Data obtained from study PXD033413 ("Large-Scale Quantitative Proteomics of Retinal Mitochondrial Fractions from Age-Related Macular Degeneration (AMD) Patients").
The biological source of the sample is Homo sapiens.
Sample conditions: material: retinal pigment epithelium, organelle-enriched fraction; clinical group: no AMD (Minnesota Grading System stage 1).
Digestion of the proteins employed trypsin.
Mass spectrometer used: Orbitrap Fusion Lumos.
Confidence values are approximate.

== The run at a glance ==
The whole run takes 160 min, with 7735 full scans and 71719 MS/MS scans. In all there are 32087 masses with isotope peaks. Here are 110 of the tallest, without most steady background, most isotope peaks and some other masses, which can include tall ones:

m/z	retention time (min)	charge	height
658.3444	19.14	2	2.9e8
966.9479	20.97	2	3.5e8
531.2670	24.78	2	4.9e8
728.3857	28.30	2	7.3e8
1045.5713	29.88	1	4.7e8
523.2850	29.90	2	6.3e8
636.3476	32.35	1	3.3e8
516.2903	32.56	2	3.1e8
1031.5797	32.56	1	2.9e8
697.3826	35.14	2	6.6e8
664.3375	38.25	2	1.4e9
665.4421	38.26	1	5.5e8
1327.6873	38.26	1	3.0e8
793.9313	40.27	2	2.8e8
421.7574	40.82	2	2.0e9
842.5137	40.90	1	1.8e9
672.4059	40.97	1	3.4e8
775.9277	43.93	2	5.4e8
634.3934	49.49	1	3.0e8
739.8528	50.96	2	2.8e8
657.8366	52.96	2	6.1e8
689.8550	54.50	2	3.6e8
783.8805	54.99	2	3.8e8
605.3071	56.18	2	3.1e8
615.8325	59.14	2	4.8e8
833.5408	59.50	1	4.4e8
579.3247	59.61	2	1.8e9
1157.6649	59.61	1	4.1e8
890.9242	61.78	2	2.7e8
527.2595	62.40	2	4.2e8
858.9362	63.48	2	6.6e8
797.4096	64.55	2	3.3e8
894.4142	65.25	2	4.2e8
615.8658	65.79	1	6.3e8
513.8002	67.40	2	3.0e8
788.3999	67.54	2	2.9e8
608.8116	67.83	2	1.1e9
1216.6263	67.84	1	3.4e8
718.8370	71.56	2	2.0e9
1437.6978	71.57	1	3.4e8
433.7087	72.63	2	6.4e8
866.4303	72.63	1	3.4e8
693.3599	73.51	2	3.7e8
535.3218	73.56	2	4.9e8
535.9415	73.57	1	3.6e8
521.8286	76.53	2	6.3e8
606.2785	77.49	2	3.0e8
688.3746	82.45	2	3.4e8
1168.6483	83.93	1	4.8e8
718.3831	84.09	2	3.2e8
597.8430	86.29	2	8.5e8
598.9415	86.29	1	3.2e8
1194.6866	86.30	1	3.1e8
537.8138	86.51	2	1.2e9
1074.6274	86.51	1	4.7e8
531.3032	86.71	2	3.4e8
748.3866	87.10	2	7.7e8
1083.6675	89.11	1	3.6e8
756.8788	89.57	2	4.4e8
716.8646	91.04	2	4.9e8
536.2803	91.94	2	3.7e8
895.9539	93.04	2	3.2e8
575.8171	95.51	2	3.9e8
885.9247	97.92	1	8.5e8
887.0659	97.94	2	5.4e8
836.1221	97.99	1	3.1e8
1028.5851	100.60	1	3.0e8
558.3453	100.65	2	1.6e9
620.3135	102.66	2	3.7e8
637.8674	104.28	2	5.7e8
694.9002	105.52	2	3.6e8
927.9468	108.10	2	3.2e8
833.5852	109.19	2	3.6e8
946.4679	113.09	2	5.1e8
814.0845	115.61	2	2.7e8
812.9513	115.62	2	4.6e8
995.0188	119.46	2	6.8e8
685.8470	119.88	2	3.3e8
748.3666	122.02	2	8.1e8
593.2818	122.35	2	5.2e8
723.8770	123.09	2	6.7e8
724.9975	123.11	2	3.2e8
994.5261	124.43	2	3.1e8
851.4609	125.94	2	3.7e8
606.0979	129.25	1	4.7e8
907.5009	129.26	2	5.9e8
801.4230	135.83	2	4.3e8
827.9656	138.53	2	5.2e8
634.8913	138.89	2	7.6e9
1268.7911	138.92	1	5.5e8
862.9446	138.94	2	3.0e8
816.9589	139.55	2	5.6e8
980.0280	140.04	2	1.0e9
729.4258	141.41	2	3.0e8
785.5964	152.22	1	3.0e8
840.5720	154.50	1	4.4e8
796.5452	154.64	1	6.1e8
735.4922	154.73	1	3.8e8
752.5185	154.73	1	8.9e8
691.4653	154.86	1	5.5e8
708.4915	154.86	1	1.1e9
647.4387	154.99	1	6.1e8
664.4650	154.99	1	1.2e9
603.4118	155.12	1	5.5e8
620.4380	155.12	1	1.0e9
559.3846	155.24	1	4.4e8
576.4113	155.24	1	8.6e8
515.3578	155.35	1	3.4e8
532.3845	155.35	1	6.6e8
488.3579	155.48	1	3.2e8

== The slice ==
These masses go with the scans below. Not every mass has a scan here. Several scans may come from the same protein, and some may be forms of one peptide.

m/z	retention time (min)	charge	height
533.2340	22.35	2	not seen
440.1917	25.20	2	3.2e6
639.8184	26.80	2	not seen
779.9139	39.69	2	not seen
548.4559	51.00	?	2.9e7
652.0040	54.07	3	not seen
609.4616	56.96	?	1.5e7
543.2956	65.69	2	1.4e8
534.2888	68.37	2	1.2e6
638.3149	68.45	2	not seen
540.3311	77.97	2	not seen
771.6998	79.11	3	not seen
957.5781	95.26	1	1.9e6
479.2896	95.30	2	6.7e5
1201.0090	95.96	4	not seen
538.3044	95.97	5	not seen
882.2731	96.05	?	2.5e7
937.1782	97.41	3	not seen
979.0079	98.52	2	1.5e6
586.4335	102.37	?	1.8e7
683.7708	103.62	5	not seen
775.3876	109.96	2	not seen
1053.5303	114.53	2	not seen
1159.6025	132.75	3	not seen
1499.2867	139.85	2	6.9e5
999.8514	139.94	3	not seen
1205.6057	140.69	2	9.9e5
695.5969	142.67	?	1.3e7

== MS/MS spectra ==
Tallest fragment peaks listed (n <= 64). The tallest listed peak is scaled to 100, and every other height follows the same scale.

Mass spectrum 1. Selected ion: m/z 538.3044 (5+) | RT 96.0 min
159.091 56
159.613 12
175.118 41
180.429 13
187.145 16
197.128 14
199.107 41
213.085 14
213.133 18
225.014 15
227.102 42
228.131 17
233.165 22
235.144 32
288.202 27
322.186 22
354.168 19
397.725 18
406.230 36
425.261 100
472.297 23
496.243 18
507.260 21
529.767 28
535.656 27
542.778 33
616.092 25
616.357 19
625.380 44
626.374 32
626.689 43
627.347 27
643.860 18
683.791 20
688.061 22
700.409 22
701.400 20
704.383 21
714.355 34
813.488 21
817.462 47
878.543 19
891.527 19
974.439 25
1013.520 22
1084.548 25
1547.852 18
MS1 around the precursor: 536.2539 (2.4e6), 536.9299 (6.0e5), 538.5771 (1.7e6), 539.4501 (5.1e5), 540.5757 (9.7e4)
Top hit: PETSVLVLRKPGINVASDWSIHLR (0.90)
Source protein: Neutral alpha-glucosidase AB (GANAB, Q14697)
Explained peaks:
y1 175.118
y2 288.202
y3 425.261
y3++ 213.133
y5 625.380
y6++ 406.230
y8 1013.520
y8++ 507.260
y9 1084.548
y9++ 542.778
b2 227.102
b5-H2O 496.243
a2 199.107
imm. W 159.091

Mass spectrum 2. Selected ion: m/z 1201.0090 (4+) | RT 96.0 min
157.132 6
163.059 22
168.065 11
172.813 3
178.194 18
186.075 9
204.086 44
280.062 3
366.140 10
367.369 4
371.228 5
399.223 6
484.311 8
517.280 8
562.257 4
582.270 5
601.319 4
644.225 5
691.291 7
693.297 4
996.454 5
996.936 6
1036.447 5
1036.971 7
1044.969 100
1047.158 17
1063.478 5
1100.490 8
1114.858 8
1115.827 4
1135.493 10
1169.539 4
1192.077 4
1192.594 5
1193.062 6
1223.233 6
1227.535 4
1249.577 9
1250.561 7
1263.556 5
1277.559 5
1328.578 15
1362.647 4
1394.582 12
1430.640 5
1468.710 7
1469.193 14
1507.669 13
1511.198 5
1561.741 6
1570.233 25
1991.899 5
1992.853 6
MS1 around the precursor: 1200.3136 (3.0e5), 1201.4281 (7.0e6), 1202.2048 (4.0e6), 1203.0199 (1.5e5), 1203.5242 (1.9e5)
Top hit: LKELPGVC[Carbamidomethyl]N[Glycan:HexNAc2Hex9]ETMMALWEEC[Carbamidomethyl]KPC[Carbamidomethyl]LK (0.90)
Source protein: Clusterin (CLU, P10909)
Explained peaks:
y4 517.280
y8 1063.478
y9 1249.577
y10 1362.647
y17++ 1100.490
b3 371.228
b4 484.311
b21-NH3++ 1250.561
oxonium HexNAc-2H2O 168.065
oxonium HexNAc-H2O 186.075
oxonium HexNAc 204.086
oxonium HexHexNAc 366.140
Y1+++ 1047.158
Y2+++ 1114.858
Y0++ 1468.710
Y1++ 1570.233

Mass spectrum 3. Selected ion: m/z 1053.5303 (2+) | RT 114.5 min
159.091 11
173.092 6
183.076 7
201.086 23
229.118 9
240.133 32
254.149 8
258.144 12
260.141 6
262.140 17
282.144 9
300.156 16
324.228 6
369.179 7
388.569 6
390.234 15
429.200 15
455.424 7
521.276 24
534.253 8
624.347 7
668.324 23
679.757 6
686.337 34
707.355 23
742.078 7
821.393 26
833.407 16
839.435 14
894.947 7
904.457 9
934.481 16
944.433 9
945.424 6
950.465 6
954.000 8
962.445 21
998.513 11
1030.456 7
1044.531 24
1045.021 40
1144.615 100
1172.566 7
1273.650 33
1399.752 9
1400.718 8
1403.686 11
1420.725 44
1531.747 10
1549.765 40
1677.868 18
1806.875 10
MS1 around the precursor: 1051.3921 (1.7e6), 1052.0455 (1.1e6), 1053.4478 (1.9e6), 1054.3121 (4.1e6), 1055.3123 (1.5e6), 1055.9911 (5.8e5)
Top hit: EAVEKEFEPLLNWMKDK (0.99)
Source protein: Endoplasmin (HSP90B1, P14625)
Explained peaks:
y2 262.140
y3 390.234
y4 521.276
y5 707.355
y6 821.393
y7 934.481
y9 1144.615
y10 1273.650
y11 1420.725
y12 1549.765
y13 1677.868
y13++ 839.435
b2 201.086
b3 300.156
b4 429.200
b6 686.337
b7 833.407
b8 962.445
b10 1172.566
y11-NH3 1403.686
y12-H2O 1531.747
y14-H2O++ 894.947
b2-H2O 183.076
b3-H2O 282.144
b6-H2O 668.324
b8-H2O 944.433
b8-NH3 945.424
a2 173.092
precursor-H2O++ 1044.531
precursor-NH3++ 1045.021
internal-VE 229.118
internal-EK-H2O 240.133
internal-EK 258.144
internal-MK 260.141
internal-PLL 324.228
internal-EKEF 534.253
internal-PLLNW 624.347
imm. W 159.091

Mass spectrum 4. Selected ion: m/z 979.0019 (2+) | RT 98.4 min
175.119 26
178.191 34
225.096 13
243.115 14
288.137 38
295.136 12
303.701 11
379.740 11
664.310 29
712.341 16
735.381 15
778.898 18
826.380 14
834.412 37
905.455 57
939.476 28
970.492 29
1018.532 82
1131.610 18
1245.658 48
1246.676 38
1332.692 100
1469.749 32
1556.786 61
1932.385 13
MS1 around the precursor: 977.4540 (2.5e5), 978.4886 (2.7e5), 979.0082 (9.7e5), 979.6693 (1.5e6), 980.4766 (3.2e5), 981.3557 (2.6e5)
Top hit: GVMISHSNIIAGITGMAER (0.99)
Source protein: Fatty acid CoA ligase Acsl3 (ACSL3, O95573)
Explained peaks:
y1 175.119
y6 664.310
y8 834.412
y9 905.455
y10 1018.532
y11 1131.610
y12 1245.658
y13 1332.692
y14 1469.749
y14++ 735.381
y15 1556.786
y15++ 778.898
b3 288.137
b7 712.341
b8 826.380
b9 939.476
precursor-NH3++ 970.492
internal-SH 225.096

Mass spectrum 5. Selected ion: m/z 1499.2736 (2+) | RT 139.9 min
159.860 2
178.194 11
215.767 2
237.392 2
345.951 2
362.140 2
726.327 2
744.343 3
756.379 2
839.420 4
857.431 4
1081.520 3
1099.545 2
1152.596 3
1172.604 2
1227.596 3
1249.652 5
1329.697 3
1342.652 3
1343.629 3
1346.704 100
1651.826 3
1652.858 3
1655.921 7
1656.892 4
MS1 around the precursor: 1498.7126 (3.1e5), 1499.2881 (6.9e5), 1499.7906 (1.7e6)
Top hit: TLDGELDLLEQDPLVPPPPSQAPLSAER (0.90)
Source protein: Striatin-interacting protein 2 (STRIP2, Q9ULQ0)
Explained peaks:
y11 1152.596
y12 1249.652
y13 1346.704
y16 1655.921
b7 744.343
b8 857.431
b10 1099.545
b11 1227.596
b12 1342.652
b15 1651.826
y13-NH3 1329.697
b7-H2O 726.327
b8-H2O 839.420
b10-H2O 1081.520

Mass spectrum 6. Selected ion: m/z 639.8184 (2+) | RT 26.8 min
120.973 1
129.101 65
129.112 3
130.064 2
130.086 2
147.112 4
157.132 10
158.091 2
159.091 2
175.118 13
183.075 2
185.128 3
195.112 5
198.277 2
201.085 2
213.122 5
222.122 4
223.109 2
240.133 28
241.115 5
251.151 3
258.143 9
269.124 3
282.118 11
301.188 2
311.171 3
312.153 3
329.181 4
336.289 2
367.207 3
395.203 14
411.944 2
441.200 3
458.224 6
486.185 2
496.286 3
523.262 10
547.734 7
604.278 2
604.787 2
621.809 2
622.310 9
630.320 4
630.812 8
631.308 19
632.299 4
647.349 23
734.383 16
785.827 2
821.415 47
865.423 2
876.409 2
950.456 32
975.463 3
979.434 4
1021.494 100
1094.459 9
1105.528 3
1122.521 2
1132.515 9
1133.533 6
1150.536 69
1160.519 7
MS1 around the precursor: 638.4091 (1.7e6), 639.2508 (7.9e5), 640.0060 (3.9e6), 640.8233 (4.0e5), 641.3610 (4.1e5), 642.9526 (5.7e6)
Top hit: KEAESSPFVER (0.99)
Source protein: Endoplasmin (HSP90B1, P14625)
Explained peaks:
y1 175.118
y5 647.349
y6 734.383
y7 821.415
y8 950.456
y9 1021.494
y10 1150.536
b2 258.143
b3 329.181
b4 458.224
b8 876.409
y1-NH3 158.091
y5-NH3 630.320
b2-H2O 240.133
b2-NH3 241.115
b3-H2O 311.171
b3-NH3 312.153
b4-NH3 441.200
a3 301.188
precursor-H2O++ 630.812
precursor-NH3++ 631.308
internal-EA-H2O 183.075
internal-EA 201.085
imm. R 129.112

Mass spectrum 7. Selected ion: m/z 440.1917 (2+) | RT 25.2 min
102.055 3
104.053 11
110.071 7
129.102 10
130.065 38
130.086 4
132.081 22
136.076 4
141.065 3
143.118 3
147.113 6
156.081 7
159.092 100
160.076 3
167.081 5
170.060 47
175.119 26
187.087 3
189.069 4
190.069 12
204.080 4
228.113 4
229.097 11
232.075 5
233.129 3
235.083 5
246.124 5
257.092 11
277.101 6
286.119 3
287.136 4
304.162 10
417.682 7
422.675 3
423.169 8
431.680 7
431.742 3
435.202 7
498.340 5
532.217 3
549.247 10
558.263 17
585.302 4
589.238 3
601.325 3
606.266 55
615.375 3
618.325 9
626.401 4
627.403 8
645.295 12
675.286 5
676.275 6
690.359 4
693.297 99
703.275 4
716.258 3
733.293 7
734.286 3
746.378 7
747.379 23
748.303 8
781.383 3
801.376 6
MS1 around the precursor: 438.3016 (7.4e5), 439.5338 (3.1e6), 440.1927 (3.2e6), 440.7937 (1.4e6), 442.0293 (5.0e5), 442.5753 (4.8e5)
Top hit: WSGNMER (0.99)
Source protein: Endoplasmin (HSP90B1, P14625) (or a close relative)
Explained peaks:
y1 175.119
y2 304.162
y3 435.202
y4 549.247
y5 606.266
y6 693.297
y2-NH3 287.136
y4-NH3 532.217
y5-NH3 589.238
y6-H2O 675.286
y6-NH3 676.275
a2 246.124
precursor-NH3++ 431.680
imm. E 102.055
imm. M 104.053
imm. W 159.092

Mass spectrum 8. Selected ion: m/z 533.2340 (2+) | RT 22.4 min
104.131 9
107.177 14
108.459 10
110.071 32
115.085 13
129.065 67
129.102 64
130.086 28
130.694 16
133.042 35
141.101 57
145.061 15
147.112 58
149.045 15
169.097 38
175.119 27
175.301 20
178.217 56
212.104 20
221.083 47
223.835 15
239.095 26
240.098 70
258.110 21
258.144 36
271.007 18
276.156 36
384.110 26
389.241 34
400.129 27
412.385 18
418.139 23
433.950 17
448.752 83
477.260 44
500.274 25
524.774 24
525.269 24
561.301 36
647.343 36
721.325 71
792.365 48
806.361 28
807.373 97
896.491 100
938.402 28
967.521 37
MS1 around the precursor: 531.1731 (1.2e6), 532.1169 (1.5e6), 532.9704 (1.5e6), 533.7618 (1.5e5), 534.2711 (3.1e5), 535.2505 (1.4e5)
Top hit: SGEAC[Carbamidomethyl]REEK (0.95)
Source protein: N-alpha-acetyltransferase 10 (NAA10, P41227)
Explained peaks:
y1 147.112
y2 276.156
y4 561.301
y5 721.325
y6 792.365
b2 145.061
y1-H2O 129.102
y1-NH3 130.086
y2-H2O 258.144
imm. C(cam) 133.042

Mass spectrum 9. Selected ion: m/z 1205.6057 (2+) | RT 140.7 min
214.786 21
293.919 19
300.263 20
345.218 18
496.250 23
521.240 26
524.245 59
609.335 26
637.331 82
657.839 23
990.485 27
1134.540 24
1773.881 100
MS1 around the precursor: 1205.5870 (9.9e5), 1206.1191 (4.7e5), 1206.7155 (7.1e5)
Top hit: LESGHLPSMQQLVQILDNEMK (0.60)
Source protein: Thioredoxin reductase-like selenoprotein T (SELENOT, P62341), if the peptide is right
Explained peaks:
y4 521.240
y8 990.485
y15 1773.881
b5 524.245
b6 637.331
a5 496.250
a6 609.335

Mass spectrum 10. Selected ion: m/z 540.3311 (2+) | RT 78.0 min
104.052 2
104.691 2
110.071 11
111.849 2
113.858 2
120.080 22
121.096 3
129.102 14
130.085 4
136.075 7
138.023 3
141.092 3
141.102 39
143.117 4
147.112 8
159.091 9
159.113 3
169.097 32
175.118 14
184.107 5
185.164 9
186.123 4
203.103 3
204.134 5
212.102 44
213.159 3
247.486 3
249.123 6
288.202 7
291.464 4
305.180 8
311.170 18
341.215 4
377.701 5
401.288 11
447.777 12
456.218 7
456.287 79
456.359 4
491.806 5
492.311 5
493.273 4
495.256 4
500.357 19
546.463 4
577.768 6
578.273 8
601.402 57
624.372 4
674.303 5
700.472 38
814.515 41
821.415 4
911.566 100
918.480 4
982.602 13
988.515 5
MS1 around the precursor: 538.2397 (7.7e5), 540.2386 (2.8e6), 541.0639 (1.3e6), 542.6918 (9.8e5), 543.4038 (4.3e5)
Top hit: PAPNVTVLLR (0.99)
Source protein: Ribosome-binding protein 1 (RRBP1, Q9P2E9)
Explained peaks:
y1 175.118
y2 288.202
y3 401.288
y4 500.357
y5 601.402
y6 700.472
y7 814.515
y8 911.566
y8++ 456.287
y9 982.602
y9++ 491.806
b2 169.097
y8-NH3++ 447.777
a2 141.102
internal-PN-CO 184.107
internal-VL-CO 185.164
internal-PN 212.102
internal-VL 213.159
internal-PNV 311.170
internal-PNVTVL 624.372
y9++ M+1 492.311

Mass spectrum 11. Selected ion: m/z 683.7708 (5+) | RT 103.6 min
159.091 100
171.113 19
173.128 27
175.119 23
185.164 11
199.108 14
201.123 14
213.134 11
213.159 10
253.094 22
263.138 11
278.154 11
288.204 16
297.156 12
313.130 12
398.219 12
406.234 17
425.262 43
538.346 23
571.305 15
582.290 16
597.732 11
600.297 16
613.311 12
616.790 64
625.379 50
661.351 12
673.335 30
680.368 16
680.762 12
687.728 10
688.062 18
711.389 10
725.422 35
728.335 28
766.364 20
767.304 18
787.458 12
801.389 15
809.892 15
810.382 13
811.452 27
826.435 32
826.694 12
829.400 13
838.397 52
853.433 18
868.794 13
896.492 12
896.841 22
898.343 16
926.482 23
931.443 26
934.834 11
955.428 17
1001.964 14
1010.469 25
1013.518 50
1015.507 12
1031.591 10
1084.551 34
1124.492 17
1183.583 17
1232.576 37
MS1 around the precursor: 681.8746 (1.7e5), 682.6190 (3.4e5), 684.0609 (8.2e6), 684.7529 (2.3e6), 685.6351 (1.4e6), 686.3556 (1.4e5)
Against scan 1, the neutral mass is about 727.33 Da heavier. Recurring here: scan 1's y1, y2, y3, y3++, y5, y6++, y8 and y9.
Top hit: LSFQHDPETSVLVLRKPGINVASDWSIHLR (0.99)
Source protein: Neutral alpha-glucosidase AB (GANAB, Q14697)
Explained peaks:
y1 175.119
y2 288.204
y3 425.262
y3++ 213.134
y4 538.346
y5 625.379
y6 811.452
y6++ 406.234
y7 926.482
y8 1013.518
y9 1084.551
y18+++ 687.728
y19+++ 725.422
y21+++ 787.458
y24+++ 896.492
y25+++ 934.834
b2 201.123
b5 613.311
b6 728.335
b24+++ 868.794
b10-H2O 1124.492
a2 173.128
precursor-NH3^5 680.368
internal-GI 171.113
internal-VL-CO 185.164
internal-VL 213.159
internal-HD 253.094
imm. W 159.091
y18+++ M+1 688.062

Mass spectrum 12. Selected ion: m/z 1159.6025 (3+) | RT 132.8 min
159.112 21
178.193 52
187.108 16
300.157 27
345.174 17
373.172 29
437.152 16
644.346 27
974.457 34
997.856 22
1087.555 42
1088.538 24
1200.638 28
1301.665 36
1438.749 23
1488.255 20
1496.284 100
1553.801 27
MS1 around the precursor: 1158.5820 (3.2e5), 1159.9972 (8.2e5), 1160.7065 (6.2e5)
Top hit: SVGELPSTVESLQKVQEQVHTLLSQDQAQAAR (0.90)
Source protein: Cytoskeleton-associated protein 4 (CKAP4, Q07065)
Explained peaks:
y6 644.346
y9 974.457
y10 1087.555
y11 1200.638
y12 1301.665
y13 1438.749
y27++ 1496.284
b2 187.108
b4 373.172
a2 159.112
a4 345.174
internal-GEL 300.157

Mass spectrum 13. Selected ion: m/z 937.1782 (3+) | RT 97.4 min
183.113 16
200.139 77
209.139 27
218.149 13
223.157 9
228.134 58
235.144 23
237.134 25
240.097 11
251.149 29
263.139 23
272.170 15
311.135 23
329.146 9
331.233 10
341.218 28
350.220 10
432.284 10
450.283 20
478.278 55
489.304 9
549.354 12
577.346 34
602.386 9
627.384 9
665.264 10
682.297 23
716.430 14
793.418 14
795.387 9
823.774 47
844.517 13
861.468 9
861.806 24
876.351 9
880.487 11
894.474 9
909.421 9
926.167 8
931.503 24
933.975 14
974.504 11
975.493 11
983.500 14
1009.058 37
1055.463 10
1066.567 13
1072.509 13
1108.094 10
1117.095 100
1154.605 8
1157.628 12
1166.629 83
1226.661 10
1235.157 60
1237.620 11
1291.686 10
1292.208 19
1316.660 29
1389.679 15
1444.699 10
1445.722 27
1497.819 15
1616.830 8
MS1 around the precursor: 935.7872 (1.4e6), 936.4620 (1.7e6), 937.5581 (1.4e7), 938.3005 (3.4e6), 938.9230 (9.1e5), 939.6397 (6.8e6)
Top hit: NLLHVTDTGVGMTREELVKNLGTIAK (0.99)
Source protein: Endoplasmin (HSP90B1, P14625)
Explained peaks:
y2 218.149
y3 331.233
y4 432.284
y5 489.304
y6 602.386
y7 716.430
y8 844.517
y16++ 880.487
y19++ 1009.058
y20++ 1066.567
y21++ 1117.095
y22++ 1166.629
y23++ 1235.157
y23+++ 823.774
y24++ 1291.686
y24+++ 861.468
b2 228.134
b3 341.218
b4 478.278
b5 577.346
b7 793.418
b8 894.474
b17++ 933.975
b18++ 983.500
y21-H2O++ 1108.094
y22-H2O++ 1157.628
b18-H2O++ 974.504
a2 200.139
a4 450.283
a5 549.354
precursor-NH3+++ 931.503
internal-HV-CO 209.139
internal-LH-CO 223.157
internal-HV 237.134
internal-LH 251.149
internal-LHV 350.220
y24+++ M+1 861.806

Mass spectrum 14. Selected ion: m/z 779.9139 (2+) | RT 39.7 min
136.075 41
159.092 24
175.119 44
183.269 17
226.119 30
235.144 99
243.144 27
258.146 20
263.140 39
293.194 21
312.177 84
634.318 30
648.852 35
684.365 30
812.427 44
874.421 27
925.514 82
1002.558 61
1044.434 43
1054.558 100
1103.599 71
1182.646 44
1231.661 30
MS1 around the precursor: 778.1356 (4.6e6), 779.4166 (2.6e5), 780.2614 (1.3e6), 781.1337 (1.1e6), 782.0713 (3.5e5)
Top hit: YVNKEIQN[Ammonia-loss]AVNGVK (0.20) / YVNKEIQNAVN[Ammonia-loss]GVK (0.15)
Same sequence; the site is what is uncertain.
Source protein: Clusterin (CLU, P10909), if the peptide is right
Explained peaks for the leading candidate:
y7 684.365
y8 812.427
y9 925.514
y10 1054.558
y11 1182.646
y12++ 648.852
b2 263.140
b5 634.318
a2 235.144
internal-NK 243.144
internal-KE 258.146
imm. Y 136.075

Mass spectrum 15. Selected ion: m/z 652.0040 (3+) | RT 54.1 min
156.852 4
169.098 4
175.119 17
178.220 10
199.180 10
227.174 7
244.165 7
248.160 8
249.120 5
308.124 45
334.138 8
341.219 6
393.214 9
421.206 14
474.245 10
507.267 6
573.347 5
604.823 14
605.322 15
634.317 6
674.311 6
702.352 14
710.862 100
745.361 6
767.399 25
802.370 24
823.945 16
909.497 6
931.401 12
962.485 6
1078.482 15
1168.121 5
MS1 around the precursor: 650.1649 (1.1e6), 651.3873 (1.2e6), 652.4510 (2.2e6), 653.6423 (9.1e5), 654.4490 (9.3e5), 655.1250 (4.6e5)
Top hit: SGYLLPDTKAYGDRIER (0.90)
Source protein: Endoplasmin (HSP90B1, P14625)
Explained peaks:
y1 175.119
y4 573.347
y10++ 604.823
y12++ 710.862
y13++ 767.399
y14++ 823.945
b3 308.124
b4 421.206
y12-NH3++ 702.352
a4 393.214
internal-LL-CO 199.180
internal-LL 227.174
y10++ M+1 605.322

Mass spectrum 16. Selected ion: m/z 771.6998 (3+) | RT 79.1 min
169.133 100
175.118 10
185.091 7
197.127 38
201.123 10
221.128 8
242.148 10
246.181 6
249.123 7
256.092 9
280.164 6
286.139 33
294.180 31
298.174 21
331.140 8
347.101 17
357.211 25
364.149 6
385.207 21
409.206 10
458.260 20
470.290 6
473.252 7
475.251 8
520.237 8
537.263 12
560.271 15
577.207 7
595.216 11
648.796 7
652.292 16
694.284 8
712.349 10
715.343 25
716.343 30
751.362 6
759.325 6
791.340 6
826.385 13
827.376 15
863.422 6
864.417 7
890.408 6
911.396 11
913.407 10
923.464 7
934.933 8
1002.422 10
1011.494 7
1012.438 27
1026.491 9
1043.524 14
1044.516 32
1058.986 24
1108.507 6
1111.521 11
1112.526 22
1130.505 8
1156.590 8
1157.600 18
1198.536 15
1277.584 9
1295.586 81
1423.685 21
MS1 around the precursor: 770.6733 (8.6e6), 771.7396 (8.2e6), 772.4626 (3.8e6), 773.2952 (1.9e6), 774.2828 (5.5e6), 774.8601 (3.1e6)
Top hit: PVTFDC[Carbamidomethyl]AVKPSVTC[Carbamidomethyl]VDQDFK (0.99)
Source protein: TM2 domain-containing protein 3 (TM2D3, Q9BRN9)
Explained peaks:
y2 294.180
y3 409.206
y4 537.263
y5 652.292
y6 751.362
y7 911.396
y8 1012.438
y9 1111.521
y10 1198.536
y11 1295.586
y12 1423.685
y12++ 712.349
y16++ 934.933
y18++ 1058.986
y19++ 1108.507
b2 197.127
b3 298.174
b5 560.271
b7 791.340
b8 890.408
y4-NH3 520.237
y11-H2O 1277.584
b3-H2O 280.164
a2 169.133
internal-PS 185.091
internal-VT 201.123
internal-TF-CO 221.128
internal-TF 249.123
internal-C[Carbamidomethyl]AV 331.140
internal-DC[Carbamidomethyl]A 347.101
internal-TFD 364.149
internal-PSVT 385.207

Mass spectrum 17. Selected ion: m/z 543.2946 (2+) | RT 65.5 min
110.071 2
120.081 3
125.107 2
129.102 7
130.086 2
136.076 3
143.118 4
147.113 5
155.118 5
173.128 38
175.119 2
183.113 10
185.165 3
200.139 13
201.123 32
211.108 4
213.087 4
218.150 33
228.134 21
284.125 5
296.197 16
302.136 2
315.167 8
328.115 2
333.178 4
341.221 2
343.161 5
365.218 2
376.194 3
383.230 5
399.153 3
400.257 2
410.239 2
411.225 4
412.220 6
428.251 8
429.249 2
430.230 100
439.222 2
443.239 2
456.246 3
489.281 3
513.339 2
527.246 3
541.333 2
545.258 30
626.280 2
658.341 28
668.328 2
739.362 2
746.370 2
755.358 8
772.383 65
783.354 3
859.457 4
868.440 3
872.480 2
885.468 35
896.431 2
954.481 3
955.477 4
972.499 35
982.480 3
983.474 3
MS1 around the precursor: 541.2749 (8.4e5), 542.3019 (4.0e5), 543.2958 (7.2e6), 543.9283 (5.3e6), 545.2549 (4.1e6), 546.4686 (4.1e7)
Top hit: LSLNIDPDAK (0.99)
Source protein: Endoplasmin (HSP90B1, P14625)
Explained peaks:
y1 147.113
y2 218.150
y3 333.178
y4 430.230
y5 545.258
y6 658.341
y7 772.383
y8 885.468
y8++ 443.239
y9 972.499
b2 201.123
b4 428.251
b5 541.333
b8 868.440
y1-H2O 129.102
y1-NH3 130.086
y2-H2O 200.139
y3-H2O 315.167
y4-H2O 412.220
y5-H2O 527.246
y7-NH3 755.358
y9-H2O 954.481
y9-NH3 955.477
b2-H2O 183.113
b3-H2O 296.197
b4-H2O 410.239
b4-NH3 411.225
a2 173.128
a4 400.257
a5 513.339
internal-DP 213.087
internal-LN 228.134
internal-PDA 284.125
internal-DPD 328.115
internal-LNI 341.221
internal-NID 343.161
internal-DPDA 399.153
internal-LNID 456.246

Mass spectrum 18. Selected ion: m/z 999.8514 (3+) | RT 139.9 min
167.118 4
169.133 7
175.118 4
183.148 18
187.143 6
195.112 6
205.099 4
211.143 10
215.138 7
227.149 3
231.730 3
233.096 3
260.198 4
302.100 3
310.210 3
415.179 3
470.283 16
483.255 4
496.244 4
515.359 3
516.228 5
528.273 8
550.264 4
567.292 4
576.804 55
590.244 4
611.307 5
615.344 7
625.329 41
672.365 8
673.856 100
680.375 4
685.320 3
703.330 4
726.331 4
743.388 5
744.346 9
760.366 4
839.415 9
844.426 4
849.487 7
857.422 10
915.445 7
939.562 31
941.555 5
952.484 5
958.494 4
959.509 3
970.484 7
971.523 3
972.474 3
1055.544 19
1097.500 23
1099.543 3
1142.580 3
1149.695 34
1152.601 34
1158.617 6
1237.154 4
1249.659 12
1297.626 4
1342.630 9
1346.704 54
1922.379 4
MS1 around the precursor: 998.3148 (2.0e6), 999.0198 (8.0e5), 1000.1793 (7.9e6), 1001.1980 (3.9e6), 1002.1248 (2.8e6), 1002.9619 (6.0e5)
Same neutral mass as scan 5, in a different charge state and at about the same time. Recurring here: scan 5's b7, b8, b10, b12, y11, y12 and y13.
Top hit: TLDGELDLLEQDPLVPPPPSQAPLSAER (0.90)
Source protein: Striatin-interacting protein 2 (STRIP2, Q9ULQ0)
Explained peaks:
y1 175.118
y6 672.365
y9 958.494
y10 1055.544
y10++ 528.273
y11 1152.601
y11++ 576.804
y12 1249.659
y12++ 625.329
y13 1346.704
y13++ 673.856
b2 215.138
b5 516.228
b7 744.346
b8 857.422
b10 1099.543
b12 1342.630
b6-H2O 611.307
b7-H2O 726.331
b8-H2O 839.415
b9-H2O 952.484
a2 187.143
internal-PP-CO 167.118
internal-PL-CO 183.148
internal-PP 195.112
internal-PL 211.143
internal-PLV 310.210
internal-LDGE 415.179

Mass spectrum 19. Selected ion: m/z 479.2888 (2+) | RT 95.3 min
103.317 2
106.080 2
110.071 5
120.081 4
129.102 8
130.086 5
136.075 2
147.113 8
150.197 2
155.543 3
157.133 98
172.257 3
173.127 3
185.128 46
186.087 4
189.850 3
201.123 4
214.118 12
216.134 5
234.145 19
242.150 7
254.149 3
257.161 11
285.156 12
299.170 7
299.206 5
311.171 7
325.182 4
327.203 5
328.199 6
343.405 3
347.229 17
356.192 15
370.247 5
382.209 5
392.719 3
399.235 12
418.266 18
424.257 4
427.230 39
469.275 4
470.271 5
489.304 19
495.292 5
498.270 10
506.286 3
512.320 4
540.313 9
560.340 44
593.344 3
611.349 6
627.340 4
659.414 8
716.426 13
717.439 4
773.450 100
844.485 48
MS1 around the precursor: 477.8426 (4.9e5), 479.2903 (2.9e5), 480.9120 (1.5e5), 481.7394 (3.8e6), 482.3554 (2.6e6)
Top hit: LAGGVAAAISK (0.99)
Source protein: ADP/ATP translocase 2 (SLC25A5, P05141)
Explained peaks:
y1 147.113
y2 234.145
y3 347.229
y4 418.266
y5 489.304
y6 560.340
y7 659.414
y8 716.426
y9 773.450
y10 844.485
b2 185.128
b3 242.150
b4 299.170
b6 469.275
b7 540.313
b8 611.349
y1-H2O 129.102
y1-NH3 130.086
y2-H2O 216.134
b8-H2O 593.344
a2 157.133
a7 512.320
internal-IS-CO 173.127
internal-AGG 186.087
internal-IS 201.123
internal-GGV 214.118
internal-AGGV 285.156
internal-AAAI 327.203

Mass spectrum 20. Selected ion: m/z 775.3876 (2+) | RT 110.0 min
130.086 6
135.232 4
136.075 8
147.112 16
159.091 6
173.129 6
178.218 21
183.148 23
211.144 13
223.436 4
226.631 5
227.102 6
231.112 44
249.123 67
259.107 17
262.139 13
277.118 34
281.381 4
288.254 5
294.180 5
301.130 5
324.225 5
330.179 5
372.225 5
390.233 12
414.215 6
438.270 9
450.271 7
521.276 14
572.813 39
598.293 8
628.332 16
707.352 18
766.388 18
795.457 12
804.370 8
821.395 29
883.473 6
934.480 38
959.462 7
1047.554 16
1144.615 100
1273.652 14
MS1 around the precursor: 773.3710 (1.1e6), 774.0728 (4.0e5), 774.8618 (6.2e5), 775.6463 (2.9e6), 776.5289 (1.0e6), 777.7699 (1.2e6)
Compared with scan 3, the neutral mass is about 556.29 Da lighter. The peaks in common include scan 3's y2, y3, y4, y5, y6, y7, y9 and y10. Moved by the same mass: that scan's b7 to 277.118 (b2 here).
Top hit: EFEPLLNWMKDK (0.99)
Source protein: Endoplasmin (HSP90B1, P14625)
Explained peaks:
y1 147.112
y2 262.139
y3 390.233
y4 521.276
y5 707.352
y6 821.395
y7 934.480
y8 1047.554
y9 1144.615
y9++ 572.813
y10 1273.652
b2 277.118
y1-NH3 130.086
y3-H2O 372.225
y6-NH3 804.370
y10-H2O++ 628.332
b2-H2O 259.107
b5-H2O 598.293
a2 249.123
precursor-H2O++ 766.388
internal-PL-CO 183.148
internal-PL 211.144
internal-EP 227.102
internal-NW 301.130
internal-PLL 324.225
internal-LNW 414.215
internal-PLLN 438.270
imm. W 159.091

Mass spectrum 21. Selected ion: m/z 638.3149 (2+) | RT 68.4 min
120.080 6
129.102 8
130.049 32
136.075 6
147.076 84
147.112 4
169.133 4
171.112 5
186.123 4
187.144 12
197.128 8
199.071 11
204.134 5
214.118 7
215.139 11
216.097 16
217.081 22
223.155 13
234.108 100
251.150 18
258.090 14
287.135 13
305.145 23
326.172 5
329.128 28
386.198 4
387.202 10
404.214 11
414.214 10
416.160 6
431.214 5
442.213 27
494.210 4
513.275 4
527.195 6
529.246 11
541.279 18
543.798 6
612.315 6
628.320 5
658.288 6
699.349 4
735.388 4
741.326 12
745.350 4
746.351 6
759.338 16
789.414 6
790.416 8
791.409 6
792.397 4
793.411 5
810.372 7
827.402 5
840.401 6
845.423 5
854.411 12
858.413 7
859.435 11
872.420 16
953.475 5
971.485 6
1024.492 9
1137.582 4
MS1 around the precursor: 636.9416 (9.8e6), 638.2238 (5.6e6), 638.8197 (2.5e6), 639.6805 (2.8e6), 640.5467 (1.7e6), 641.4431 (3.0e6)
Top hit: LTESPC[Carbamidomethyl]ALVASQ (0.99)
Source protein: Endoplasmin (HSP90B1, P14625)
Explained peaks:
y1 147.076
y2 234.108
y3 305.145
y4 404.214
y8 845.423
b2 215.139
b4 431.214
b7 759.338
b8 872.420
b9 971.485
y1-NH3 130.049
y2-H2O 216.097
y2-NH3 217.081
y3-H2O 287.135
y8-H2O 827.402
b2-H2O 197.128
b3-H2O 326.172
b7-H2O 741.326
b8-H2O 854.411
b9-H2O 953.475
a2 187.144
internal-VA 171.112
internal-PC[Carbamidomethyl] 258.090
internal-PC[Carbamidomethyl]A 329.128
internal-SPC[Carbamidomethyl]A 416.160
internal-PC[Carbamidomethyl]AL 442.213
internal-PC[Carbamidomethyl]ALV 541.279
internal-PC[Carbamidomethyl]ALVA 612.315

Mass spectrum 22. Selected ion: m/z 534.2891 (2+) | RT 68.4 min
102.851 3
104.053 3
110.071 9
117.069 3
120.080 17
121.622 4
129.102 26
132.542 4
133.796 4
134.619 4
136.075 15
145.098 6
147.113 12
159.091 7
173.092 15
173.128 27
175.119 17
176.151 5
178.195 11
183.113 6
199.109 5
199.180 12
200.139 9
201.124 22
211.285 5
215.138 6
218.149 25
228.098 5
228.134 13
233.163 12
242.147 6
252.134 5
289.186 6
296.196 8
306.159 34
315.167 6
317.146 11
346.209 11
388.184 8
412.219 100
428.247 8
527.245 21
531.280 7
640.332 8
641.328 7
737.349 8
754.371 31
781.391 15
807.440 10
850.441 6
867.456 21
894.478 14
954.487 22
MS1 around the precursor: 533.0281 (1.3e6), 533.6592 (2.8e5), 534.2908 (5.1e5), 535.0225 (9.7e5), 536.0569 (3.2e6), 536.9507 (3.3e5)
Relative to scan 17, this peptide measures about 18.01 Da lighter. Shared peaks include that scan's b2, b4, y1 and y2. Moved by the same mass: scan 17's y3 to 315.167, y4 to 412.219, y5 to 527.245, y6 to 640.332, y7 to 754.371.
Top hit: LSLNIDPD[Dehydrated]AK (0.90)
Source protein: Endoplasmin (HSP90B1, P14625)
Explained peaks:
y1 147.113
y2 218.149
y3 315.167
y4 412.219
y5 527.245
y6 640.332
y7 754.371
y8 867.456
y9 954.487
b2 201.124
b4 428.247
y1-H2O 129.102
y2-H2O 200.139
y7-NH3 737.349
b2-H2O 183.113
b3-H2O 296.196
a2 173.128
internal-LN 228.134

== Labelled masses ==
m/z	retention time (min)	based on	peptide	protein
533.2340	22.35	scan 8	SGEAC[Carbamidomethyl]REEK	NAA10
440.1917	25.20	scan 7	WSGNMER	HSP90B1 (or a close relative)
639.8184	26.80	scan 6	KEAESSPFVER	HSP90B1
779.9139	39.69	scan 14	YVNKEIQN[Ammonia-loss]AVNGVK (only a guess)	CLU, if the peptide is right
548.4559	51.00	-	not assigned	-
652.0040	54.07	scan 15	SGYLLPDTKAYGDRIER	HSP90B1
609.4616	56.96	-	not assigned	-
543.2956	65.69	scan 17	LSLNIDPDAK	HSP90B1
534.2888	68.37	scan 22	LSLNIDPD[Dehydrated]AK	HSP90B1
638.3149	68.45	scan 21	LTESPC[Carbamidomethyl]ALVASQ	HSP90B1
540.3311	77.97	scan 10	PAPNVTVLLR	RRBP1
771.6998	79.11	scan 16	PVTFDC[Carbamidomethyl]AVKPSVTC[Carbamidomethyl]VDQDFK	TM2D3
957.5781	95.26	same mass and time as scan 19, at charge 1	LAGGVAAAISK	SLC25A5
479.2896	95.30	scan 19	LAGGVAAAISK	SLC25A5
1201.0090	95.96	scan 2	LKELPGVC[Carbamidomethyl]N[Glycan:HexNAc2Hex9]ETMMALWEEC[Carbamidomethyl]KPC[Carbamidomethyl]LK	CLU
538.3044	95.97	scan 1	PETSVLVLRKPGINVASDWSIHLR	GANAB
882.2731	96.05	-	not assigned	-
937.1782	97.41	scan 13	NLLHVTDTGVGMTREELVKNLGTIAK	HSP90B1
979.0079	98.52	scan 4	GVMISHSNIIAGITGMAER	ACSL3
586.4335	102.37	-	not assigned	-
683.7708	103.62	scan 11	LSFQHDPETSVLVLRKPGINVASDWSIHLR	GANAB
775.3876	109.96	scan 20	EFEPLLNWMKDK	HSP90B1
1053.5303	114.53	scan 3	EAVEKEFEPLLNWMKDK	HSP90B1
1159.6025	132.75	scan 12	SVGELPSTVESLQKVQEQVHTLLSQDQAQAAR	CKAP4
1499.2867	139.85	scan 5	TLDGELDLLEQDPLVPPPPSQAPLSAER	STRIP2
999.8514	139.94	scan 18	TLDGELDLLEQDPLVPPPPSQAPLSAER	STRIP2
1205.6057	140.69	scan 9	LESGHLPSMQQLVQILDNEMK (uncertain)	SELENOT, if the peptide is right
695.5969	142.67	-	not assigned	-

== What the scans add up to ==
- Scans 1 and 11: 2 peptides of Neutral alpha-glucosidase AB (GANAB, Q14697). These scans cover residues 915-944 of its 944 residues.
- Scans 3, 6, 7, 13, 15, 17, 20, 21 and 22: 8 peptides of Endoplasmin (HSP90B1, P14625). These scans cover residues 143-168, 547-557, 609-625, 640-651, 654-660, 725-741 and 745-754 of its 803 residues. 1 of the peptides could also come from a close relative.